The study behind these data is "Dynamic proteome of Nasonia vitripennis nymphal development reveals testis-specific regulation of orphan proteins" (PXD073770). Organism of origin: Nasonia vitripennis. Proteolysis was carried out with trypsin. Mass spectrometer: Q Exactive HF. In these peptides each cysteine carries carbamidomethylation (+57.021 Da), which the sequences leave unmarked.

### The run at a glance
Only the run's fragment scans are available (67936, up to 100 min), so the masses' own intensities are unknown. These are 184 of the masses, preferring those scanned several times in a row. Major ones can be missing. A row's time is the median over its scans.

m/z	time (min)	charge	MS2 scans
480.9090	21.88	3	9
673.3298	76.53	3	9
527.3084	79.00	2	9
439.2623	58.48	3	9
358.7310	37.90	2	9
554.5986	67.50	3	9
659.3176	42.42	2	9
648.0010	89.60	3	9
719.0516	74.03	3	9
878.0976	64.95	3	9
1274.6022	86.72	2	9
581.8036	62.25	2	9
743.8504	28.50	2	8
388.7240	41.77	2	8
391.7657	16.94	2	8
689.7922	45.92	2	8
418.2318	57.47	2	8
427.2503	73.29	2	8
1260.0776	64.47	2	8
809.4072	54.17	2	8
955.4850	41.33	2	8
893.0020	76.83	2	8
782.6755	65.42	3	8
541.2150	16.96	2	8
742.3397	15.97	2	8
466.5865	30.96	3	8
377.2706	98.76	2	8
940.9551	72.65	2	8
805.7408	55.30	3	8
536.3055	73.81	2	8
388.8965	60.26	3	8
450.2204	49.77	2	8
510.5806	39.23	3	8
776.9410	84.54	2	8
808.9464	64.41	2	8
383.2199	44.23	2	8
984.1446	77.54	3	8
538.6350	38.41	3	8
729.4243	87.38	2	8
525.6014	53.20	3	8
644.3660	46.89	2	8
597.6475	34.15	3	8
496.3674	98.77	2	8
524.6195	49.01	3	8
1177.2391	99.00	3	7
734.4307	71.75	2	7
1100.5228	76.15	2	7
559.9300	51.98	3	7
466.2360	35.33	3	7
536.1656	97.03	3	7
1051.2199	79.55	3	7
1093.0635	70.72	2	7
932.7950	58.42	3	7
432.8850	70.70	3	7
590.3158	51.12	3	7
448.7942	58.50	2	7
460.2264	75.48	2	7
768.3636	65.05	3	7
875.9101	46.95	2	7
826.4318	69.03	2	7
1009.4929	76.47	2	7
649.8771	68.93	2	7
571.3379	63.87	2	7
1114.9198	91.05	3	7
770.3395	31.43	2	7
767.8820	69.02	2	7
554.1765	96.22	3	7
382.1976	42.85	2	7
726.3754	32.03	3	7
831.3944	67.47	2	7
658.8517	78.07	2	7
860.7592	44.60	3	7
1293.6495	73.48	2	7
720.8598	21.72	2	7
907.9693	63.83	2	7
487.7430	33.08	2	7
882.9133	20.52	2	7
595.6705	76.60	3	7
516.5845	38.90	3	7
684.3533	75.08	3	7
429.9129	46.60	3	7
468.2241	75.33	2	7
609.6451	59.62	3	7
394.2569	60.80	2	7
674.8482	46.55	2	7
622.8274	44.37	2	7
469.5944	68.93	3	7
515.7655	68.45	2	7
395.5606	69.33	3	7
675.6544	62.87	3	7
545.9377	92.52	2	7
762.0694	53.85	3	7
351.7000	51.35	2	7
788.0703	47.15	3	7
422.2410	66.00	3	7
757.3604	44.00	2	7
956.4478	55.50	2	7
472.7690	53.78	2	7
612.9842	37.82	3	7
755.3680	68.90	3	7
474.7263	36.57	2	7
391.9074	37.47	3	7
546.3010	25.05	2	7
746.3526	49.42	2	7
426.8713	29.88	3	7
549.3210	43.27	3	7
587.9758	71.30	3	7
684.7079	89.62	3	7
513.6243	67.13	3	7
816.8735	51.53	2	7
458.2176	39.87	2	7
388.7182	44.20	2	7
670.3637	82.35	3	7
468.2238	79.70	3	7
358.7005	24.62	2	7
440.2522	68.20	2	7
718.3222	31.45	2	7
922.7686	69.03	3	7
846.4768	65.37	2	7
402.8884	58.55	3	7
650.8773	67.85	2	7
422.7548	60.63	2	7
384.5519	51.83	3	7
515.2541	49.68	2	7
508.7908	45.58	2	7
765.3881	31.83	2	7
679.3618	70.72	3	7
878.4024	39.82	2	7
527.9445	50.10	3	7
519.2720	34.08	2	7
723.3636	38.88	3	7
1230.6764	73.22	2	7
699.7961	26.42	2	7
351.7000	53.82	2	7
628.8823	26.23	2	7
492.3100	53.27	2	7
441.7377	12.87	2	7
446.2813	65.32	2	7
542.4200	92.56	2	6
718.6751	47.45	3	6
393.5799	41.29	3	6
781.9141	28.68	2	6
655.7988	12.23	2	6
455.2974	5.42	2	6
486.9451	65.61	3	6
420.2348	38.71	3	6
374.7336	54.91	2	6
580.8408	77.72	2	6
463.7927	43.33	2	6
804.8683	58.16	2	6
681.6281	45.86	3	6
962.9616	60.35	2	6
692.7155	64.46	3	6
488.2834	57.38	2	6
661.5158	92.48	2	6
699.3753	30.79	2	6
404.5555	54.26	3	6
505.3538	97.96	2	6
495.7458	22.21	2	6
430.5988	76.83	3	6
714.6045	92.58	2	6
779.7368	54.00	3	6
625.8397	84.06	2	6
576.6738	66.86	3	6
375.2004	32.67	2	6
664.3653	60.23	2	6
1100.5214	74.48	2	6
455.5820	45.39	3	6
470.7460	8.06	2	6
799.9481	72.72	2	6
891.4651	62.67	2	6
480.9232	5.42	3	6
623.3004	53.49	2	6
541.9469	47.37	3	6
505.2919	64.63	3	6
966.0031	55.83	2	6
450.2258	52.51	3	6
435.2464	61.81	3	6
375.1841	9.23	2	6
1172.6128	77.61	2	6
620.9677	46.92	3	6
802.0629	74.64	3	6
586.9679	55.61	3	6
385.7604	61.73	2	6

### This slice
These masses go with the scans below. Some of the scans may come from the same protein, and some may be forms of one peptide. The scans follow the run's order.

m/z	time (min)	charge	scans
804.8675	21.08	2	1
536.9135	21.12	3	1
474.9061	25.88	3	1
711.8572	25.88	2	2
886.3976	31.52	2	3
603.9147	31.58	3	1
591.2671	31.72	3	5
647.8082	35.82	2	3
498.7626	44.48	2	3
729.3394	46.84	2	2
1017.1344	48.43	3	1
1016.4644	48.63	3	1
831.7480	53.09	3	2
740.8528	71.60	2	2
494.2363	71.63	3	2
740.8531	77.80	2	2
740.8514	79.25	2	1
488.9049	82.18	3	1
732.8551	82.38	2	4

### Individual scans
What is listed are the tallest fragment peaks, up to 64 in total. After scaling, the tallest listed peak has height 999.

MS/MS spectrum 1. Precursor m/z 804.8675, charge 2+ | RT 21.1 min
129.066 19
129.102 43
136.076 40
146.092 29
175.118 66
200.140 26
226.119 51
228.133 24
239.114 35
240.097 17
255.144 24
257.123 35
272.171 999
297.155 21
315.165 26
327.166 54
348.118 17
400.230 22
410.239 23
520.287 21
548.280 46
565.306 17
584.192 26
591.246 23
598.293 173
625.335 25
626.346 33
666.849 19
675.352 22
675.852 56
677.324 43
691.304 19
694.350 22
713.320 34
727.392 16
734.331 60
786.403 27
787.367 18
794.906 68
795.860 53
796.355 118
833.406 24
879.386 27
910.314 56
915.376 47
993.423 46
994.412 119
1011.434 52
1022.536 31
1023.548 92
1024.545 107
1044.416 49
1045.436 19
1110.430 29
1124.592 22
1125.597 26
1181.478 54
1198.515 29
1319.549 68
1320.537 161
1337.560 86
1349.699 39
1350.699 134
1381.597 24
Marked peaks: 272.171 y2, 598.293 y5, 1320.537 b12-NH3, 994.412 b9-NH3, 796.355 precursor-NH3^2, 1337.560 b12, 1319.549 b12-H2O, 175.118 y1, 1181.478 y10, 795.860 precursor-H2O^2, 1011.434 b9, 1044.416 y9, 915.376 y8, 548.280 b5-NH3, 993.423 b9-H2O, 677.324 b6-NH3, 713.320 y6, 879.386 b8-NH3, 200.140 a2, 315.165 b3, 228.133 b2, 255.144 y2-NH3, 1381.597 y12, 591.246 y10^2, 410.239 b4-H2O, 694.350 b6, 297.155 b3-H2O, 691.304 y12^2, 565.306 b5
Best match: QVSIHESDDPNDPR
Assignment confidence: 99%
Alternative assignments: -
Protein: Sodium/potassium-transporting ATPase subunit alpha (A0A7M7IQN1)

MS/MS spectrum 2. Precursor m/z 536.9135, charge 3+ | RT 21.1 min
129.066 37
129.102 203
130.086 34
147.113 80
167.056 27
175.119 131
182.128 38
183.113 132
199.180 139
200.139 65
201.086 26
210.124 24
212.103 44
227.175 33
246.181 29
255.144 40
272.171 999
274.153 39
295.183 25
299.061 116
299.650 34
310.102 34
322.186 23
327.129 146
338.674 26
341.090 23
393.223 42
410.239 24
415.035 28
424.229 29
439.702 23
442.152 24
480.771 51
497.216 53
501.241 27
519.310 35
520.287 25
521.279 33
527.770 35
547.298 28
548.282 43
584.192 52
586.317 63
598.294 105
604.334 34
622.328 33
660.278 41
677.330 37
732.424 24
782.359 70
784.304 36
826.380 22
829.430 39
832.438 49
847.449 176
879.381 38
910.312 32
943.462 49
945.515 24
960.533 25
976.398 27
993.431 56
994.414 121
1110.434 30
Same neutral mass as scan 1, in a different charge state and at about the same time. Shared peaks include that scan's y1, y2 and y5.
Marked peaks: 272.171 y2, 327.129 int DPN, 175.119 y1, 994.414 b9-NH3, 598.294 y5, 200.139 a2, 993.431 b9-H2O, 497.216 b9-H2O^2, 212.103 int PN, 548.282 b5-NH3, 660.278 b12-H2O^2, 255.144 y2-NH3, 274.153 b5-H2O^2, 879.381 b8-NH3, 677.330 b6-NH3, 299.650 y5^2, 547.298 b5-H2O, 501.241 y4, 338.674 b6-H2O^2, 210.124 b2-H2O, 410.239 b4-H2O, 439.702 b8-H2O^2
Best match: QVSIHESDDPNDPR
Assignment confidence: 90%
Alternative assignments: -
Protein: Sodium/potassium-transporting ATPase subunit alpha (A0A7M7IQN1)

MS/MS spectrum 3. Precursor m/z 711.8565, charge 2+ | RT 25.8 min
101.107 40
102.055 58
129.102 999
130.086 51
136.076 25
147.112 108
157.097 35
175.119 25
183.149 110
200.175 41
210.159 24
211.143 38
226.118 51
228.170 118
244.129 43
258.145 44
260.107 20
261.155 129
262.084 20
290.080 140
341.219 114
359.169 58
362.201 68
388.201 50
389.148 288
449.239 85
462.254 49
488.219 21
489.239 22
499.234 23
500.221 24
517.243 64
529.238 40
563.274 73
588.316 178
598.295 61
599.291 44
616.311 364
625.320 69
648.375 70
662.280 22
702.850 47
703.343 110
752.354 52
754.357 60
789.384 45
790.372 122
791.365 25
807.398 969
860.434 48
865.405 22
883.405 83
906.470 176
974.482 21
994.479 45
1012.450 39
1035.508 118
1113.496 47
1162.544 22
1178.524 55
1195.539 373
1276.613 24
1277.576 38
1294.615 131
Marked peaks: 129.102 y1-H2O, 807.398 y7, 1195.539 y10, 616.311 b5, 389.148 int VCE, 588.316 a5, 906.470 y8, 290.080 int CE, 1294.615 y11, 261.155 y2, 790.372 y7-NH3, 228.170 b2, 1035.508 y9, 703.343 precursor-NH3^2, 147.112 y1, 449.239 y4, 563.274 y5, 362.201 y3, 517.243 b4, 598.295 b5-H2O, 359.169 int PFN, 102.055 immonium E, 1178.524 y10-NH3, 130.086 y1-NH3, 388.201 b3, 860.434 b7, 702.850 precursor-H2O^2, 789.384 y7-H2O, 599.291 b5-NH3, 244.129 y2-NH3, 200.175 a2, 101.107 a1, 1277.576 y11-NH3, 211.143 b2-NH3, 1276.613 b11, 210.159 b2-H2O, 500.221 b4-NH3, 499.234 b4-H2O, 1162.544 b10, 974.482 b8, 488.219 int VCEV, 260.107 int VC, 262.084 int CE-CO
Best match: KVCEVPFNSTNK
Assignment confidence: 99%
Alternative assignments: -
Protein: Sodium/potassium-transporting ATPase subunit alpha (A0A7M7IQN1)

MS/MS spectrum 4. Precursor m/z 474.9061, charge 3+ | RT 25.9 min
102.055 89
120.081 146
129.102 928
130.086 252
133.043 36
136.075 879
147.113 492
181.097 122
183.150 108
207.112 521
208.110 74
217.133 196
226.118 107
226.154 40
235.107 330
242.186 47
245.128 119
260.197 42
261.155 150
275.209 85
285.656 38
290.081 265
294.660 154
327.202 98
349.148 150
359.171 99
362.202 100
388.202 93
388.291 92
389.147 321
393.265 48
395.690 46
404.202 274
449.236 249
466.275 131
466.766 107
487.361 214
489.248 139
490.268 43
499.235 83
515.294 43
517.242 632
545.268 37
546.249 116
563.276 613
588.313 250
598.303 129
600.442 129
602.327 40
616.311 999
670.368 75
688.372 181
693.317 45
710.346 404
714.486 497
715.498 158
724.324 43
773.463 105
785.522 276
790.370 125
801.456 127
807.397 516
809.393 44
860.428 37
Same neutral mass as scan 3, at another charge and at about the same time. Recurring here: scan 3's b5, b7, y1, y2, y3, y4, y5 and y7.
Marked peaks: 616.311 b5, 129.102 y1-H2O, 517.242 b4, 563.276 y5, 807.397 y7, 147.113 y1, 710.346 y6, 389.147 int VCE, 404.202 y7^2, 290.081 int CE, 130.086 y1-NH3, 588.313 a5, 449.236 y4, 217.133 int PF-CO, 261.155 y2, 349.148 int FNS, 120.081 immonium F, 489.248 a4, 598.303 b5-H2O, 790.370 y7-NH3, 245.128 int PF, 546.249 y5-NH3, 362.202 y3, 359.171 int PFN, 388.202 b3, 102.055 immonium E, 499.235 b4-H2O, 395.690 y7-NH3^2, 693.317 y6-NH3, 860.428 b7, 545.268 y5-H2O, 133.043 immonium C(cam)
Best match: KVCEVPFNSTNK
Assignment confidence: 99%
Alternative assignments: -
Protein: Sodium/potassium-transporting ATPase subunit alpha (A0A7M7IQN1)

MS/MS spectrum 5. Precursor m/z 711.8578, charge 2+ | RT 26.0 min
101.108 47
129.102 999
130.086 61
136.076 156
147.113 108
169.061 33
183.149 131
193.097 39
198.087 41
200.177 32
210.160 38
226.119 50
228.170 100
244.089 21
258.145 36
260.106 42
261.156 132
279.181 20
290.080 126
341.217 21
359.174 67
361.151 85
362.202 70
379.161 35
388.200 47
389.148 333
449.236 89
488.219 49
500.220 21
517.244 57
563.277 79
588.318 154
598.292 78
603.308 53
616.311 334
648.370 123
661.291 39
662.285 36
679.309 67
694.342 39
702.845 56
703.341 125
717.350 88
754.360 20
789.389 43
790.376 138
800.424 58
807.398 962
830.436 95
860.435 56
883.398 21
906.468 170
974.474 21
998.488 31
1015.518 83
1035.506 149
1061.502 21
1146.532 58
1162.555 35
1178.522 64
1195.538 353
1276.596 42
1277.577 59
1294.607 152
Same precursor as scan 3 and at about the same time. The peaks in common include scan 3's y3, y4, y5, y7, y8, y9, y10 and y11.
Marked peaks: 129.102 y1-H2O, 807.398 y7, 1195.538 y10, 616.311 b5, 389.148 int VCE, 906.468 y8, 588.318 a5, 1294.607 y11, 1035.506 y9, 790.376 y7-NH3, 261.156 y2, 290.080 int CE, 703.341 precursor-NH3^2, 147.113 y1, 228.170 b2, 449.236 y4, 563.277 y5, 362.202 y3, 1178.522 y10-NH3, 130.086 y1-NH3, 1277.577 y11-NH3, 517.244 b4, 702.845 precursor-H2O^2, 860.435 b7, 488.219 int VCEV, 101.108 a1, 388.200 b3, 789.389 y7-H2O, 1276.596 b11, 260.106 int VC, 661.291 int PFNSTN, 210.160 b2-H2O, 1162.555 b10, 200.177 a2, 1061.502 b9, 500.220 b4-NH3, 974.474 b8
Best match: KVCEVPFNSTNK
Assignment confidence: 99%
Alternative assignments: -
Protein: Sodium/potassium-transporting ATPase subunit alpha (A0A7M7IQN1)
Probably mixed in: EGGYGQLNAEQQK/2 at m/z 711.33, with 603.308 y5, 717.350 y6, 830.436 y7, 1015.518 y9

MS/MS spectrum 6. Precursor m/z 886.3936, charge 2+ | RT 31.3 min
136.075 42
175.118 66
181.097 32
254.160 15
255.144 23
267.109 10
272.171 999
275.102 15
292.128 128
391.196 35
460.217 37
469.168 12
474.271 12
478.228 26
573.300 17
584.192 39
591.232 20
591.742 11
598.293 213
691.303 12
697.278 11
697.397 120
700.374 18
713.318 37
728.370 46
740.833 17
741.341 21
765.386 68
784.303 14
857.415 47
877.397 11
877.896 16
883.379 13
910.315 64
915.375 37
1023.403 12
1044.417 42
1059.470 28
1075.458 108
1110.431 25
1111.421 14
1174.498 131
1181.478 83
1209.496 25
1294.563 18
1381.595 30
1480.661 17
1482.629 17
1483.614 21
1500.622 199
Against scan 1, the neutral mass is about 163.05 Da heavier. Recurring here: that scan's y2, y5, y6, y8, y9, y10, y12 and y12^2. Shifted by that mass: scan 1's b2 to 391.196 (b3 here), b3 to 478.228 (b4 here), b5 to 728.370 (b6 here), b6 to 857.415 (b7 here), b9 to 1174.498 (b10 here).
Marked peaks: 272.171 y2, 598.293 y5, 1500.622 b13, 1174.498 b10, 292.128 b2, 1181.478 y10, 175.118 y1, 857.415 b7, 728.370 b6, 1044.417 y9, 136.075 immonium Y, 713.318 y6, 460.217 b4-H2O, 915.375 y8, 391.196 b3, 1381.595 y12, 1059.470 b9, 478.228 b4, 255.144 y2-NH3, 741.341 y13^2 13C, 1294.563 y11, 700.374 a6, 573.300 b5-H2O, 740.833 y13^2, 1480.661 y13, 877.896 precursor-H2O^2 13C, 275.102 b2-NH3, 254.160 y2-H2O, 691.303 y12^2, 469.168 int HESD, 877.397 precursor-H2O^2, 267.109 int HE
Best match: YQVSIHESDDPNDPR
Assignment confidence: 99%
Alternative assignments: -
Protein: Sodium/potassium-transporting ATPase subunit alpha (A0A7M7IQN1)

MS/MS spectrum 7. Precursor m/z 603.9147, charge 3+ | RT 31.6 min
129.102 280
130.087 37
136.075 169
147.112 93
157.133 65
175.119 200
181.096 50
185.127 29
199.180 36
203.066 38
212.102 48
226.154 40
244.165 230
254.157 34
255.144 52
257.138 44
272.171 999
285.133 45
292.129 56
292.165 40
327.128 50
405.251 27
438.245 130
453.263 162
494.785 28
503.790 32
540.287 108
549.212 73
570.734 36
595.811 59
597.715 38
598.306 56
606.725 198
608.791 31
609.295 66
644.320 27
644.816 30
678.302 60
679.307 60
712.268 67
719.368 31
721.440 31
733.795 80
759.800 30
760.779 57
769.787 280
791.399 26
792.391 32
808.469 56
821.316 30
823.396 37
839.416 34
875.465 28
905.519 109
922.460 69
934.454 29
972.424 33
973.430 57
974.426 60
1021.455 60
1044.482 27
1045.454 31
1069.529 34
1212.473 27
Marked peaks: 272.171 y2, 769.787 b13^2, 175.119 y1, 606.725 b10^2, 136.075 immonium Y, 549.212 b9^2, 712.268 b12^2, 760.779 b13-H2O^2, 292.129 b2, 255.144 y2-NH3, 327.128 int DPN, 212.102 int PN, 203.066 int SD, 597.715 b10-H2O^2, 759.800 y13^2
Best match: YQVSIHESDDPNDPR, carrying a calcium ion in place of two protons (+37.947 Da) at an undetermined site
Assignment confidence: 30%
Alternative assignments: -
Protein: Sodium/potassium-transporting ATPase subunit alpha (A0A7M7IQN1), if the peptide is right

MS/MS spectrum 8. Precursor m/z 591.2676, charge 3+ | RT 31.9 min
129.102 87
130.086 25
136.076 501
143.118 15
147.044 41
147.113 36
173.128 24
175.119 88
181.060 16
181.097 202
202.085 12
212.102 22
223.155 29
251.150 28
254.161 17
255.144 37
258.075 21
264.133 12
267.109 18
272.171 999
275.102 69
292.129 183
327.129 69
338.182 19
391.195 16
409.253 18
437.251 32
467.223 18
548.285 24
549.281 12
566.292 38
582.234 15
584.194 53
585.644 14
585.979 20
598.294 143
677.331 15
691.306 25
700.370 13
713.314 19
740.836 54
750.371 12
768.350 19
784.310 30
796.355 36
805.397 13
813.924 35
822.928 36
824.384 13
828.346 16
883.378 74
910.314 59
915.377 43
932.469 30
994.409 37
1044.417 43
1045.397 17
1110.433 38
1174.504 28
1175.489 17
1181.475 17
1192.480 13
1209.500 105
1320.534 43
Same neutral mass as scan 6, in a different charge state. Shared peaks include scan 6's y2, y5, y6, y8, y9, y10, y12^2 and y13^2.
Marked peaks: 272.171 y2, 136.076 immonium Y, 292.129 b2, 598.294 y5, 175.119 y1, 275.102 b2-NH3, 327.129 int DPN, 740.836 y13^2, 915.377 y8, 1044.417 y9, 255.144 y2-NH3, 796.355 y14-NH3^2, 437.251 int VSIH, 223.155 int IH-CO, 251.150 int IH, 1174.504 b10, 691.306 y12^2, 212.102 int PN, 713.314 y6, 338.182 int SIH, 467.223 int SIHE, 267.109 int HE, 254.161 y2-H2O, 1181.475 y10, 828.346 y7, 391.195 b3, 582.234 y10-H2O^2, 264.133 a2
Best match: YQVSIHESDDPNDPR
Assignment confidence: 99%
Alternative assignments: -
Protein: Sodium/potassium-transporting ATPase subunit alpha (A0A7M7IQN1)

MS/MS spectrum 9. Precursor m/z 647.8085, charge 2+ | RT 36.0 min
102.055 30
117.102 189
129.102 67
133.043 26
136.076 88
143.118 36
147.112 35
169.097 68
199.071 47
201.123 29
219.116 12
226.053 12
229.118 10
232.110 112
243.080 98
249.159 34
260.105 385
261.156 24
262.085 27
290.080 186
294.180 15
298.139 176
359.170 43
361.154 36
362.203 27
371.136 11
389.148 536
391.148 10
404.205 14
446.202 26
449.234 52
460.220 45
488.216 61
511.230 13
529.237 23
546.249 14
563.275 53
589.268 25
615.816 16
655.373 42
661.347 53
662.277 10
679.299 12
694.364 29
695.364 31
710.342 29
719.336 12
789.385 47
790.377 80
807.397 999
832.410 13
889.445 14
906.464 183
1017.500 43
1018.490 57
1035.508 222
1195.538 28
Compared with scan 4, the neutral mass is about 128.09 Da lighter. Recurring here: that scan's y1, y2, y3, y4, y5, y6, y7 and y7^2. Shifted by that mass: scan 4's b3 to 260.105 (b2 here), b4 to 389.148 (b3 here), b5 to 488.216 (b4 here).
Marked peaks: 807.397 y7, 389.148 b3, 260.105 b2, 1035.508 y9, 290.080 int CE, 906.464 y8, 232.110 a2, 790.377 y7-NH3, 129.102 y1-H2O, 488.216 b4, 1018.490 y9-NH3, 563.275 y5, 449.234 y4, 789.385 y7-H2O, 460.220 a4, 1017.500 y9-H2O, 359.170 int PFN, 361.154 a3, 147.112 y1, 102.055 immonium E, 710.342 y6, 201.123 int EV-CO, 1195.538 y10, 362.203 y3, 262.085 int CE-CO, 446.202 int PFNS, 133.043 immonium C(cam), 589.268 y10-H2O^2, 261.156 y2, 889.445 y8-NH3, 404.205 y7^2, 546.249 y5-NH3, 371.136 b3-H2O, 229.118 int EV
Best match: VCEVPFNSTNK
Assignment confidence: 99%
Alternative assignments: -
Protein: Sodium/potassium-transporting ATPase subunit alpha (A0A7M7IQN1)

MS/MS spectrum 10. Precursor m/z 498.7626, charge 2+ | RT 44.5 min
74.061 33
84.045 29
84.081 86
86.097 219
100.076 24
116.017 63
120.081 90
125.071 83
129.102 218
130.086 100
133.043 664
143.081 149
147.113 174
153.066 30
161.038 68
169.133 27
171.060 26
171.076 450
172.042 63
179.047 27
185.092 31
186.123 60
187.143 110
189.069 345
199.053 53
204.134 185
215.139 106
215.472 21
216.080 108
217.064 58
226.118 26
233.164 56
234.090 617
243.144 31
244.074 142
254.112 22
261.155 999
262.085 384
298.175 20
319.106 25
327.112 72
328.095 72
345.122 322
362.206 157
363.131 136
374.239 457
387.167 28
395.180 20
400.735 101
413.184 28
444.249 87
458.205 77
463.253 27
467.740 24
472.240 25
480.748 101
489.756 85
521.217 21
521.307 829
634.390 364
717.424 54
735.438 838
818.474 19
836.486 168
Marked peaks: 261.155 y3, 735.438 y7, 521.307 y5, 133.043 a1, 234.090 a2, 374.239 y4, 262.085 b2, 634.390 y6, 345.122 b3-H2O, 86.097 immonium L/I, 129.102 y1-H2O, 204.134 y2, 147.113 y1, 836.486 y8, 362.206 int TIF, 244.074 b2-H2O, 363.131 b3, 187.143 int TI-CO, 215.139 int TI, 130.086 y1-NH3, 120.081 immonium F, 84.081 immonium K-NH3, 489.756 precursor-H2O^2, 458.205 b4-H2O, 186.123 y2-H2O, 717.424 y7-H2O, 74.061 immonium T, 243.144 y3-H2O, 463.253 int TTIF, 818.474 y8-H2O
Best match: CTTIFIGGK
Assignment confidence: 99%
Alternative assignments: -
Protein: Sodium/potassium-transporting ATPase subunit alpha (A0A7M7IQN1)

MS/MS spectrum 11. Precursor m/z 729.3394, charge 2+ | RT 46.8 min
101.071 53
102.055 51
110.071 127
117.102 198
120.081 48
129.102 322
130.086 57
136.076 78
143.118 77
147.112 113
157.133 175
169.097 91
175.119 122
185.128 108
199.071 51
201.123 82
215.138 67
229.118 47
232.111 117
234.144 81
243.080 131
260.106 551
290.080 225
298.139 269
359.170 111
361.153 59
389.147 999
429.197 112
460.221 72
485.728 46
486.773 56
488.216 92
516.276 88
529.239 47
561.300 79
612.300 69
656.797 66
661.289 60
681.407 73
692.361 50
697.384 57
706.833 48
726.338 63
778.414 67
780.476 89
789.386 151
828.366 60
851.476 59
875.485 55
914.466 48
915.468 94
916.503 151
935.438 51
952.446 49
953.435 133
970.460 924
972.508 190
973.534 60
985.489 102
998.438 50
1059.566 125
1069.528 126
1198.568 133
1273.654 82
Against scan 9, this peptide measures about 163.06 Da heavier. The peaks in common include that scan's b2, b3 and b4. Moved by the same mass, divided by the ion's charge: that scan's y4 to 612.300 (y5 here), y5 to 726.338 (y6 here), y7 to 970.460 (y8 here), y7^2 to 485.728 (y8^2 here), y8 to 1069.528 (y9 here).
Marked peaks: 389.147 b3, 970.460 y8, 260.106 b2, 290.080 int CE, 953.435 y8-NH3, 1198.568 y10, 1069.528 y9, 232.111 a2, 359.170 int PFN, 488.216 b4, 201.123 int EV-CO, 136.076 immonium Y, 460.221 a4, 612.300 y5, 726.338 y6, 661.289 int PFNSTN, 828.366 b7-H2O, 361.153 a3, 102.055 immonium E, 952.446 y8-H2O, 120.081 immonium F, 229.118 int EV, 485.728 y8^2
Best match: VCEVPFNSTNKY
Assignment confidence: 85%
Alternative assignments: -
Protein: Sodium/potassium-transporting ATPase subunit alpha (A0A7M7IQN1)

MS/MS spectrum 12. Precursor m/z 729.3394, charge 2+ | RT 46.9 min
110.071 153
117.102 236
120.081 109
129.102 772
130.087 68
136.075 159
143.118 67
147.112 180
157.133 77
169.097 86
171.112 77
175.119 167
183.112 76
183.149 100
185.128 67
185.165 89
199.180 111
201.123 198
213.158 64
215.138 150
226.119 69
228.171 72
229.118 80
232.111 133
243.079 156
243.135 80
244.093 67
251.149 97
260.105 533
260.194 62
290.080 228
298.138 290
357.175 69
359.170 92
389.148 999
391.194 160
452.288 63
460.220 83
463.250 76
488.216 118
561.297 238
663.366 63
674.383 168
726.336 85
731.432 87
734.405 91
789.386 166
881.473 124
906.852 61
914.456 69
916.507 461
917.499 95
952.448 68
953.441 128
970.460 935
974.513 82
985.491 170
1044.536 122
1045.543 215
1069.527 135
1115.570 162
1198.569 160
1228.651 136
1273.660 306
Same precursor as scan 11 and at about the same time. The peaks in common include scan 11's b2, b3, b4, y6, y8, y9 and y10.
Marked peaks: 389.148 b3, 970.460 y8, 260.105 b2, 1198.569 y10, 136.075 immonium Y, 1069.527 y9, 232.111 a2, 953.441 y8-NH3, 488.216 b4, 120.081 immonium F, 359.170 int PFN, 726.336 y6, 460.220 a4, 952.448 y8-H2O
Best match: VCEVPFNSTNKY
Assignment confidence: 80%
Alternative assignments: -
Protein: Sodium/potassium-transporting ATPase subunit alpha (A0A7M7IQN1), if the peptide is right

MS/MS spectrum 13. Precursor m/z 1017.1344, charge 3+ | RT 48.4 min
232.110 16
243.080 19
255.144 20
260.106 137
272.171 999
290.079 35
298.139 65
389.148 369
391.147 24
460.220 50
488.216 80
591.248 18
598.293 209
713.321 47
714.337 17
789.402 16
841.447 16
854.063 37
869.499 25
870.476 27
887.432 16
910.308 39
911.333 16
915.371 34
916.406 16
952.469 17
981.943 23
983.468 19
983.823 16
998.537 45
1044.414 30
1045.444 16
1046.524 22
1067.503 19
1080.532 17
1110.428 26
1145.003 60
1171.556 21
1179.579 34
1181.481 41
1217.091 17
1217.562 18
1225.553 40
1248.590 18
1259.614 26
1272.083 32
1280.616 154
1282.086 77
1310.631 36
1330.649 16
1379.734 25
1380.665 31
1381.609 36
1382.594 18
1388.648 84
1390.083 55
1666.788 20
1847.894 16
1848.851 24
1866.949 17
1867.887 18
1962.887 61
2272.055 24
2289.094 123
Marked peaks: 272.171 y2, 389.148 b3, 598.293 y5, 260.106 b2, 488.216 b4, 460.220 a4, 713.321 y6, 1181.481 y10, 1225.553 b21^2, 290.079 int CE, 915.371 y8, 1272.083 y22-NH3^2, 1044.414 y9, 255.144 y2-NH3, 1666.788 b14, 591.248 y10^2, 232.110 a2
Best match: VCEVPFNSTNKYQVSIHESDDPNDPR with an M+2 precursor
Assignment confidence: 85%
Alternative assignments: -
Protein: Sodium/potassium-transporting ATPase subunit alpha (A0A7M7IQN1)

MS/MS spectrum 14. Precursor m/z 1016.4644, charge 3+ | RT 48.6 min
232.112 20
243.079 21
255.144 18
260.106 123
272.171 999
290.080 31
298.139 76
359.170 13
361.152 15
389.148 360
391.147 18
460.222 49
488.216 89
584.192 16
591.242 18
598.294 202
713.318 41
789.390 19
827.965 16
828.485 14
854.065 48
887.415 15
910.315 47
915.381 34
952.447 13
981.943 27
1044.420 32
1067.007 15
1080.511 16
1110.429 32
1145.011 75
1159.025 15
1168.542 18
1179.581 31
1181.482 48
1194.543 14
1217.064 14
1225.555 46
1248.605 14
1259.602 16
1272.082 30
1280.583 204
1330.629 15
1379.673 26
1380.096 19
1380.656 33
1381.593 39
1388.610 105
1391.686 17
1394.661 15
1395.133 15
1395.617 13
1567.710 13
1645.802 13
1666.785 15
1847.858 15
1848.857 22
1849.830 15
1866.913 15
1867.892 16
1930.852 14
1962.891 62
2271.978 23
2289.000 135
Compared with scan 8, the neutral mass is about 1275.59 Da heavier. Shared peaks include scan 8's y2, y5, y6, y8, y9 and y10. Shifted by that mass: that scan's b2 to 1567.710 (b13 here), b3 to 1666.785 (b14 here).
Marked peaks: 272.171 y2, 389.148 b3, 1280.583 y22^2, 598.294 y5, 260.106 b2, 1388.610 b24^2, 488.216 b4, 460.222 a4, 1181.482 y10, 1225.555 b21^2, 713.318 y6, 1381.593 y12, 915.381 y8, 1044.420 y9, 290.080 int CE, 1272.082 y22-NH3^2, 232.112 a2, 1380.096 b24-NH3^2, 255.144 y2-NH3, 591.242 y10^2, 1159.025 b20-H2O^2, 1666.785 b14, 361.152 a3, 1866.913 b16, 1067.007 b18^2, 1567.710 b13, 359.170 int PFN
Best match: VCEVPFNSTNKYQVSIHESDDPNDPR
Assignment confidence: 90%
Alternative assignments: -
Protein: Sodium/potassium-transporting ATPase subunit alpha (A0A7M7IQN1)

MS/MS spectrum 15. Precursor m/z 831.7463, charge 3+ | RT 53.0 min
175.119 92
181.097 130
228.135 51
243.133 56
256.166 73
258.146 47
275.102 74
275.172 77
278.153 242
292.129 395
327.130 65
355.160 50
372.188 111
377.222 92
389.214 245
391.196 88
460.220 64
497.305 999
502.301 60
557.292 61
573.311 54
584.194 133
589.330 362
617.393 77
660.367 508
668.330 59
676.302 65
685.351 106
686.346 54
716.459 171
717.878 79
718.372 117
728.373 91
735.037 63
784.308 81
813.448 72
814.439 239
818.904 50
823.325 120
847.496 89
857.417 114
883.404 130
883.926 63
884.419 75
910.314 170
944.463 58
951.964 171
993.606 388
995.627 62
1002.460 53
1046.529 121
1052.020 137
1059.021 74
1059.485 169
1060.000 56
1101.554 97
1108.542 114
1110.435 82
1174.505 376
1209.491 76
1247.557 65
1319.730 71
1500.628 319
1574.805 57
Compared with scan 8, this peptide measures about 721.44 Da heavier. The peaks in common include that scan's b2, b3 and b10. Moved by the same mass, divided by the ion's charge: that scan's y2 to 993.606 (y8 here), y5 to 1319.730 (y11 here), y12^2 to 1052.020 (y18^2 here), y13^2 to 1101.554 (y19^2 here).
Marked peaks: 497.305 y8^2, 660.367 y11^2, 292.129 b2, 993.606 y8, 1174.505 b10, 1500.628 b13, 278.153 y2, 716.459 int PRHLLV, 951.964 y16^2, 1059.485 b9, 1052.020 y18^2, 857.417 b7, 1108.542 b19^2, 1101.554 y19^2, 377.222 y3, 728.373 b6, 391.196 b3, 717.878 y12^2, 617.393 int PRHLL, 275.102 b2-NH3, 1319.730 y11, 327.130 int DPN, 460.220 b4-H2O, 573.311 b5-H2O, 1002.460 b17^2, 228.135 int QV, 818.904 y14^2
Best match: YQVSIHESDDPNDPRHLLVMK
Assignment confidence: 99%
Alternative assignments: -
Protein: Sodium/potassium-transporting ATPase subunit alpha (A0A7M7IQN1)

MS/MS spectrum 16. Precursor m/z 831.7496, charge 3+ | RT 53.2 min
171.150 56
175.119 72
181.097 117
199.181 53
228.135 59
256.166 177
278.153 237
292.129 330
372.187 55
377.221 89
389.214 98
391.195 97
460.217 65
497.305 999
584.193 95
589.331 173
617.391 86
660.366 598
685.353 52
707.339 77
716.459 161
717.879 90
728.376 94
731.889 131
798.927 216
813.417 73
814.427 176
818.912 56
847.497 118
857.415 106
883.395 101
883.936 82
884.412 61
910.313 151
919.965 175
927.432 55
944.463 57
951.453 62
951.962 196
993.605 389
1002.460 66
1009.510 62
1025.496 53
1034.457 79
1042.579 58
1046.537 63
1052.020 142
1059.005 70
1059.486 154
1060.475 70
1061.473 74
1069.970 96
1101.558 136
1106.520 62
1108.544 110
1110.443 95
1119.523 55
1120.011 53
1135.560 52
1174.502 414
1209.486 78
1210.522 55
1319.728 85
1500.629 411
The same precursor as scan 15 and at about the same time. Shared peaks include scan 15's y8^2, y11, y11^2, y12^2, y14^2, y16^2, y18^2 and y19^2.
Marked peaks: 497.305 y8^2, 660.366 y11^2, 1174.502 b10, 1500.629 b13, 993.605 y8, 292.129 b2, 278.153 y2, 951.962 y16^2, 716.459 int PRHLLV, 1059.486 b9, 1052.020 y18^2, 1101.558 y19^2, 1108.544 b19^2, 857.415 b7, 391.195 b3, 728.376 b6, 717.879 y12^2, 377.221 y3, 617.391 int PRHLL, 1319.728 y11, 1059.005 b18^2, 1002.460 b17^2, 460.217 b4-H2O, 228.135 int QV, 818.912 y14^2, 927.432 b8-NH3
Best match: YQVSIHESDDPNDPRHLLVMK
Assignment confidence: 90%
Alternative assignments: -
Protein: Sodium/potassium-transporting ATPase subunit alpha (A0A7M7IQN1)

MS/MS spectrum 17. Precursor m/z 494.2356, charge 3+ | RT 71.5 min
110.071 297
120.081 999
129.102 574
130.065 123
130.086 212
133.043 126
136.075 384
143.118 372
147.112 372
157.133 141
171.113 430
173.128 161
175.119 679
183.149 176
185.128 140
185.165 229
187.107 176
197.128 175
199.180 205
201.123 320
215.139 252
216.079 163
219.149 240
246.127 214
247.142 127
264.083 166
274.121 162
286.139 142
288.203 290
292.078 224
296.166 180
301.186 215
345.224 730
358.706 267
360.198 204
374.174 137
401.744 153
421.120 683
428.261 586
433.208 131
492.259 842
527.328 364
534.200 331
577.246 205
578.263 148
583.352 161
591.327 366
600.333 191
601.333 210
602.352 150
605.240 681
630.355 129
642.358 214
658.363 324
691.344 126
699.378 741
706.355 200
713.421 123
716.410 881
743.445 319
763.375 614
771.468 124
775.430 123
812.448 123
Marked peaks: 492.259 y4, 699.378 y7-CH4SO, 345.224 y3, 421.120 b3, 605.240 b5, 175.119 y1, 763.375 y7, 428.261 y4-CH4SO, 591.327 y5, 527.328 y5-CH4SO, 534.200 b4, 288.203 y2, 292.078 b2, 642.358 y6-CH4SO, 577.246 a5, 706.355 y6, 296.166 y5^2, 264.083 a2, 286.139 int LGD, 374.174 int MEL, 133.043 a1
Best match: CMELALGDVM(+15.99)GIR
Assignment confidence: 99%
Alternative assignments: -
Protein: Sodium/potassium-transporting ATPase subunit alpha (A0A7M7IQN1)

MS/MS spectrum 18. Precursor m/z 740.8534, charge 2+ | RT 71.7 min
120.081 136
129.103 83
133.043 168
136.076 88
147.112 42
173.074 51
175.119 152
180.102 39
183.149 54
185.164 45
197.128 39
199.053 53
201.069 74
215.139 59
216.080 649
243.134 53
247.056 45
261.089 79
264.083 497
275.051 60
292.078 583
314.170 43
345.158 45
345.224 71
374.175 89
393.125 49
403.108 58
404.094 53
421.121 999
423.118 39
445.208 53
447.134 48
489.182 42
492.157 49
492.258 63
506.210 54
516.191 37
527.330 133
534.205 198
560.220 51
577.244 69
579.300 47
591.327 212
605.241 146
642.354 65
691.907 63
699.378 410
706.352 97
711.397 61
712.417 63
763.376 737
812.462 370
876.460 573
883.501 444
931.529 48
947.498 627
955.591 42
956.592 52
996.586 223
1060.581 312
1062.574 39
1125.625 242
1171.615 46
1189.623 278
The same neutral mass as scan 17, at another charge and at about the same time. Shared peaks include that scan's b4, b5, y1, y3, y4, y5, y6 and y7.
Marked peaks: 421.121 b3, 763.376 y7, 947.498 y9, 292.078 b2, 876.460 y8, 264.083 a2, 883.501 y9-CH4SO, 699.378 y7-CH4SO, 812.462 y8-CH4SO, 1060.581 y10, 1189.623 y11, 1125.625 y11-CH4SO, 996.586 y10-CH4SO, 591.327 y5, 534.205 b4, 133.043 a1, 175.119 y1, 605.241 b5, 527.330 y5-CH4SO, 706.352 y6, 374.175 int MEL, 261.089 int ME, 345.224 y3, 577.244 a5, 642.354 y6-CH4SO, 492.258 y4, 215.139 int EL-CO, 403.108 b3-H2O, 506.210 a4, 243.134 int EL, 445.208 int MELA, 393.125 a3, 1171.615 y11-H2O, 314.170 int ELA, 516.191 b4-H2O
Best match: CMELALGDVM(+15.99)GIR
Assignment confidence: 99%
Alternative assignments: -
Protein: Sodium/potassium-transporting ATPase subunit alpha (A0A7M7IQN1)

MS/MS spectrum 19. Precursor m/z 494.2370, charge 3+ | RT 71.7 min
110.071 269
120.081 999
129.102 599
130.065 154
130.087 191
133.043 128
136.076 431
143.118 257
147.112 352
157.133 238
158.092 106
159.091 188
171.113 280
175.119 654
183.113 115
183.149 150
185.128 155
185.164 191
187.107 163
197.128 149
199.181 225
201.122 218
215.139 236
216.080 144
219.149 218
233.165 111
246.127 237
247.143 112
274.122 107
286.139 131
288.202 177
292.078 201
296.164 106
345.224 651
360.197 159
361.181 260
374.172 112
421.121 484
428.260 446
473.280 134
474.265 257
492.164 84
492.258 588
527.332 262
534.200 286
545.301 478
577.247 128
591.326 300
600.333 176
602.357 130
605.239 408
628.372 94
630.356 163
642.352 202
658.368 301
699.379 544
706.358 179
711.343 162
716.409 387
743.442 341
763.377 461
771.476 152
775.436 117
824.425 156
The same neutral mass as scan 18, at another charge and at about the same time. Shared peaks include that scan's b4, b5, y1, y3, y4, y5, y6 and y7.
Marked peaks: 175.119 y1, 345.224 y3, 492.258 y4, 699.379 y7-CH4SO, 421.121 b3, 763.377 y7, 428.260 y4-CH4SO, 605.239 b5, 591.326 y5, 534.200 b4, 527.332 y5-CH4SO, 642.352 y6-CH4SO, 292.078 b2, 706.358 y6, 288.202 y2, 286.139 int LGD, 133.043 a1, 577.247 a5, 374.172 int MEL, 158.092 y1-NH3, 296.164 y5^2
Best match: CMELALGDVM(+15.99)GIR
Assignment confidence: 99%
Alternative assignments: -
Protein: Sodium/potassium-transporting ATPase subunit alpha (A0A7M7IQN1)

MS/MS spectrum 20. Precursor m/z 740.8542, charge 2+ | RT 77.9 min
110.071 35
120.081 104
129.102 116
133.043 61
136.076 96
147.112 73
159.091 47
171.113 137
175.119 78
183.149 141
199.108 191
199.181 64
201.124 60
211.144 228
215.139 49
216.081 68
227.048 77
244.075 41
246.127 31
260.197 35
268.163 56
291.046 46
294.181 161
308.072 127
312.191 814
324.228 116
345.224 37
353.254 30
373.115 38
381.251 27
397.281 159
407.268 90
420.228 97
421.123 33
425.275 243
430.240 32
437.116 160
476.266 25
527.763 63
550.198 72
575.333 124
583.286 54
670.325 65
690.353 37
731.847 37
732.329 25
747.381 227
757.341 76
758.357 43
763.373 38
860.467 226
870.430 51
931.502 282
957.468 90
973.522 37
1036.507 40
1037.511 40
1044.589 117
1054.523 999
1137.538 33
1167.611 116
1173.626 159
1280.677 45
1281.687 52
Marked peaks: 931.502 y9, 747.381 y7, 860.467 y8, 437.116 b3, 1173.626 y11, 308.072 b2, 575.333 y5, 1044.589 y10, 175.119 y1, 550.198 b4, 133.043 a1, 244.075 b2-CH4SO, 373.115 b3-CH4SO, 690.353 y6, 345.224 y3, 731.847 precursor-H2O^2, 476.266 y4, 732.329 precursor-NH3^2
Best match: CM(+15.99)ELALGDVMGIR
Assignment confidence: 99%
Alternative assignments: -
Protein: Sodium/potassium-transporting ATPase subunit alpha (A0A7M7IQN1)
Probably mixed in: TPLLPSLSSYCLK/2 at m/z 739.90, with 147.112 y1, 199.108 b2, 260.197 y2, 312.191 b3, 420.228 y3, 425.275 b4, 583.286 y4, 670.325 y5, 957.468 y8, 1054.523 y9, 1167.611 y10

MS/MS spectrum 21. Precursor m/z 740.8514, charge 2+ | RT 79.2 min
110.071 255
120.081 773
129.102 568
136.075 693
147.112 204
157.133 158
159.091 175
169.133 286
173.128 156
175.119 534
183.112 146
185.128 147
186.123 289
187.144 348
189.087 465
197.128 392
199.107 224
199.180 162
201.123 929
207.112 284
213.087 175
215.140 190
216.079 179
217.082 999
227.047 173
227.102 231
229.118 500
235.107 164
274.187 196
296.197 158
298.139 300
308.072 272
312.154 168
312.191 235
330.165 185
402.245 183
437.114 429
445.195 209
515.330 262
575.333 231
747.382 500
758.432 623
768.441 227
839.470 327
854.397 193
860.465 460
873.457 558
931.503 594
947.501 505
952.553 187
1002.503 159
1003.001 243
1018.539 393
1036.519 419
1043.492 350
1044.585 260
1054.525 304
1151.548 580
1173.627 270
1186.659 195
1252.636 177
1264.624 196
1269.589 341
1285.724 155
The same precursor as scan 20. Shared peaks include that scan's b3, y1, y5, y7, y8, y9, y10 and y11.
Marked peaks: 931.503 y9, 175.119 y1, 747.382 y7, 860.465 y8, 437.114 b3, 308.072 b2, 1173.627 y11, 1044.585 y10, 575.333 y5
Best match: CM(+15.99)ELALGDVMGIR
Assignment confidence: 99%
Alternative assignments: -
Protein: Sodium/potassium-transporting ATPase subunit alpha (A0A7M7IQN1)

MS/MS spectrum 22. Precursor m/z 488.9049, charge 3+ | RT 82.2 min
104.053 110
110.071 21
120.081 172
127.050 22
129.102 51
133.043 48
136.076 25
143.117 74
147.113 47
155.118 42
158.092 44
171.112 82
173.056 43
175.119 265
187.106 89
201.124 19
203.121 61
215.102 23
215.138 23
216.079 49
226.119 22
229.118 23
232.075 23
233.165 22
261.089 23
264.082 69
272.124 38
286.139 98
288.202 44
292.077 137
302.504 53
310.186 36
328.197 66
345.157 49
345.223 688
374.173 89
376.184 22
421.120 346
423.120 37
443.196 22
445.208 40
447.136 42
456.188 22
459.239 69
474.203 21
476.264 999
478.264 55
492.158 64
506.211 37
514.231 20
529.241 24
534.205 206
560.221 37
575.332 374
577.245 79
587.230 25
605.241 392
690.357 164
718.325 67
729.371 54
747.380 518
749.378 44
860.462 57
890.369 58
Against scan 17, the neutral mass is about 15.99 Da lighter. The peaks in common include scan 17's b2, b3, b4, b5, y1, y2 and y3. Shifted by that mass: scan 17's y4 to 476.264, y5 to 575.332, y6 to 690.357, y7 to 747.380.
Marked peaks: 476.264 y4, 345.223 y3, 747.380 y7, 605.241 b5, 575.332 y5, 421.120 b3, 175.119 y1, 534.205 b4, 690.357 y6, 292.077 b2, 104.053 immonium M, 286.139 int LGD, 187.106 int DV-CO, 374.173 int MEL, 171.112 int LG, 577.245 a5, 143.117 int LG-CO, 459.239 y4-NH3, 264.082 a2, 718.325 b6, 328.197 y3-NH3, 890.369 b8, 860.462 y8, 729.371 y7-H2O, 133.043 a1, 288.202 y2, 158.092 y1-NH3, 173.056 int GD, 445.208 int MELA, 272.124 int GDV, 506.211 a4, 587.230 b5-H2O, 261.089 int ME, 215.102 int DV
Best match: CMELALGDVMGIR
Assignment confidence: 99%
Alternative assignments: -
Protein: Sodium/potassium-transporting ATPase subunit alpha (A0A7M7IQN1)

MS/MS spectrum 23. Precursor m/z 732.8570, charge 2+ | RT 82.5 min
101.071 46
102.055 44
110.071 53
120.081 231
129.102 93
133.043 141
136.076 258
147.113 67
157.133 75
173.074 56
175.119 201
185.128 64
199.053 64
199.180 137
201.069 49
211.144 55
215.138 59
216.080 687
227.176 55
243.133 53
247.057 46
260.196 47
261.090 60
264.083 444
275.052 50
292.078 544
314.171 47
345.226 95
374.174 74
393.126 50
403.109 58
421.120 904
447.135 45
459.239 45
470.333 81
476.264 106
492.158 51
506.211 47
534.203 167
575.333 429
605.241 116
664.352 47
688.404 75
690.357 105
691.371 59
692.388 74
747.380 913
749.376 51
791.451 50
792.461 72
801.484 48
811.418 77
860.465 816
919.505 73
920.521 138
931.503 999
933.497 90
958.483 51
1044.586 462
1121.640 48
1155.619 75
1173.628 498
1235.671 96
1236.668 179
Same neutral mass as scan 22, in a different charge state and at about the same time. Recurring here: scan 22's b5, y1, y3, y4, y5, y6, y7 and y8.
Marked peaks: 931.503 y9, 747.380 y7, 421.120 b3, 860.465 y8, 292.078 b2, 1173.628 y11, 1044.586 y10, 264.083 a2, 575.333 y5, 175.119 y1, 534.203 b4, 133.043 a1, 605.241 b5, 476.264 y4, 690.357 y6, 345.226 y3, 157.133 int LA-CO, 1155.619 y11-H2O, 374.174 int MEL, 185.128 int LA, 261.090 int ME, 215.138 int EL-CO, 403.109 b3-H2O, 243.133 int EL, 393.126 a3, 506.211 a4, 314.171 int ELA, 459.239 y4-NH3, 102.055 immonium E
Best match: CMELALGDVMGIR
Assignment confidence: 99%
Alternative assignments: -
Protein: Sodium/potassium-transporting ATPase subunit alpha (A0A7M7IQN1)

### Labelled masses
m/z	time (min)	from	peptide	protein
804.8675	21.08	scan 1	QVSIHESDDPNDPR	Sodium/potassium-transporting ATPase subunit alpha (A0A7M7IQN1)
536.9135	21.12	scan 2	QVSIHESDDPNDPR	Sodium/potassium-transporting ATPase subunit alpha (A0A7M7IQN1)
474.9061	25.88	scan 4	KVCEVPFNSTNK	Sodium/potassium-transporting ATPase subunit alpha (A0A7M7IQN1)
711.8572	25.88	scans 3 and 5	KVCEVPFNSTNK	Sodium/potassium-transporting ATPase subunit alpha (A0A7M7IQN1)
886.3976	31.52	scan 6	YQVSIHESDDPNDPR	Sodium/potassium-transporting ATPase subunit alpha (A0A7M7IQN1)
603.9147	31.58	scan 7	YQVSIHESDDPNDPR + a calcium ion in place of two protons (+37.947 Da) (site open) (only a guess)	Sodium/potassium-transporting ATPase subunit alpha (A0A7M7IQN1), if the peptide is right
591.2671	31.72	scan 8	YQVSIHESDDPNDPR	Sodium/potassium-transporting ATPase subunit alpha (A0A7M7IQN1)
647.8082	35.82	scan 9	VCEVPFNSTNK	Sodium/potassium-transporting ATPase subunit alpha (A0A7M7IQN1)
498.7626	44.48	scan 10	CTTIFIGGK	Sodium/potassium-transporting ATPase subunit alpha (A0A7M7IQN1)
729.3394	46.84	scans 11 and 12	VCEVPFNSTNKY	Sodium/potassium-transporting ATPase subunit alpha (A0A7M7IQN1)
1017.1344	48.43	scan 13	VCEVPFNSTNKYQVSIHESDDPNDPR with an M+2 precursor	Sodium/potassium-transporting ATPase subunit alpha (A0A7M7IQN1)
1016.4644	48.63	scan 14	VCEVPFNSTNKYQVSIHESDDPNDPR	Sodium/potassium-transporting ATPase subunit alpha (A0A7M7IQN1)
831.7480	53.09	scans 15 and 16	YQVSIHESDDPNDPRHLLVMK	Sodium/potassium-transporting ATPase subunit alpha (A0A7M7IQN1)
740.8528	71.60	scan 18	CMELALGDVM(+15.99)GIR	Sodium/potassium-transporting ATPase subunit alpha (A0A7M7IQN1)
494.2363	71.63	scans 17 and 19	CMELALGDVM(+15.99)GIR	Sodium/potassium-transporting ATPase subunit alpha (A0A7M7IQN1)
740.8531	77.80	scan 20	CM(+15.99)ELALGDVMGIR	Sodium/potassium-transporting ATPase subunit alpha (A0A7M7IQN1)
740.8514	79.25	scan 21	CM(+15.99)ELALGDVMGIR	Sodium/potassium-transporting ATPase subunit alpha (A0A7M7IQN1)
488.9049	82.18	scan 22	CMELALGDVMGIR	Sodium/potassium-transporting ATPase subunit alpha (A0A7M7IQN1)
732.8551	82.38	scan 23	CMELALGDVMGIR	Sodium/potassium-transporting ATPase subunit alpha (A0A7M7IQN1)

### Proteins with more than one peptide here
- Scans 1, 2, 3, 4, 5, 6, 8, 9, 10, 11, 13, 14, 15, 16, 17, 18, 19, 20, 21, 22 and 23: 9 peptides of Sodium/potassium-transporting ATPase subunit alpha (A0A7M7IQN1). These scans cover residues 480-492, 497-529 and 539-547 of its 1044 residues. Scans 7 and 12 may belong here too.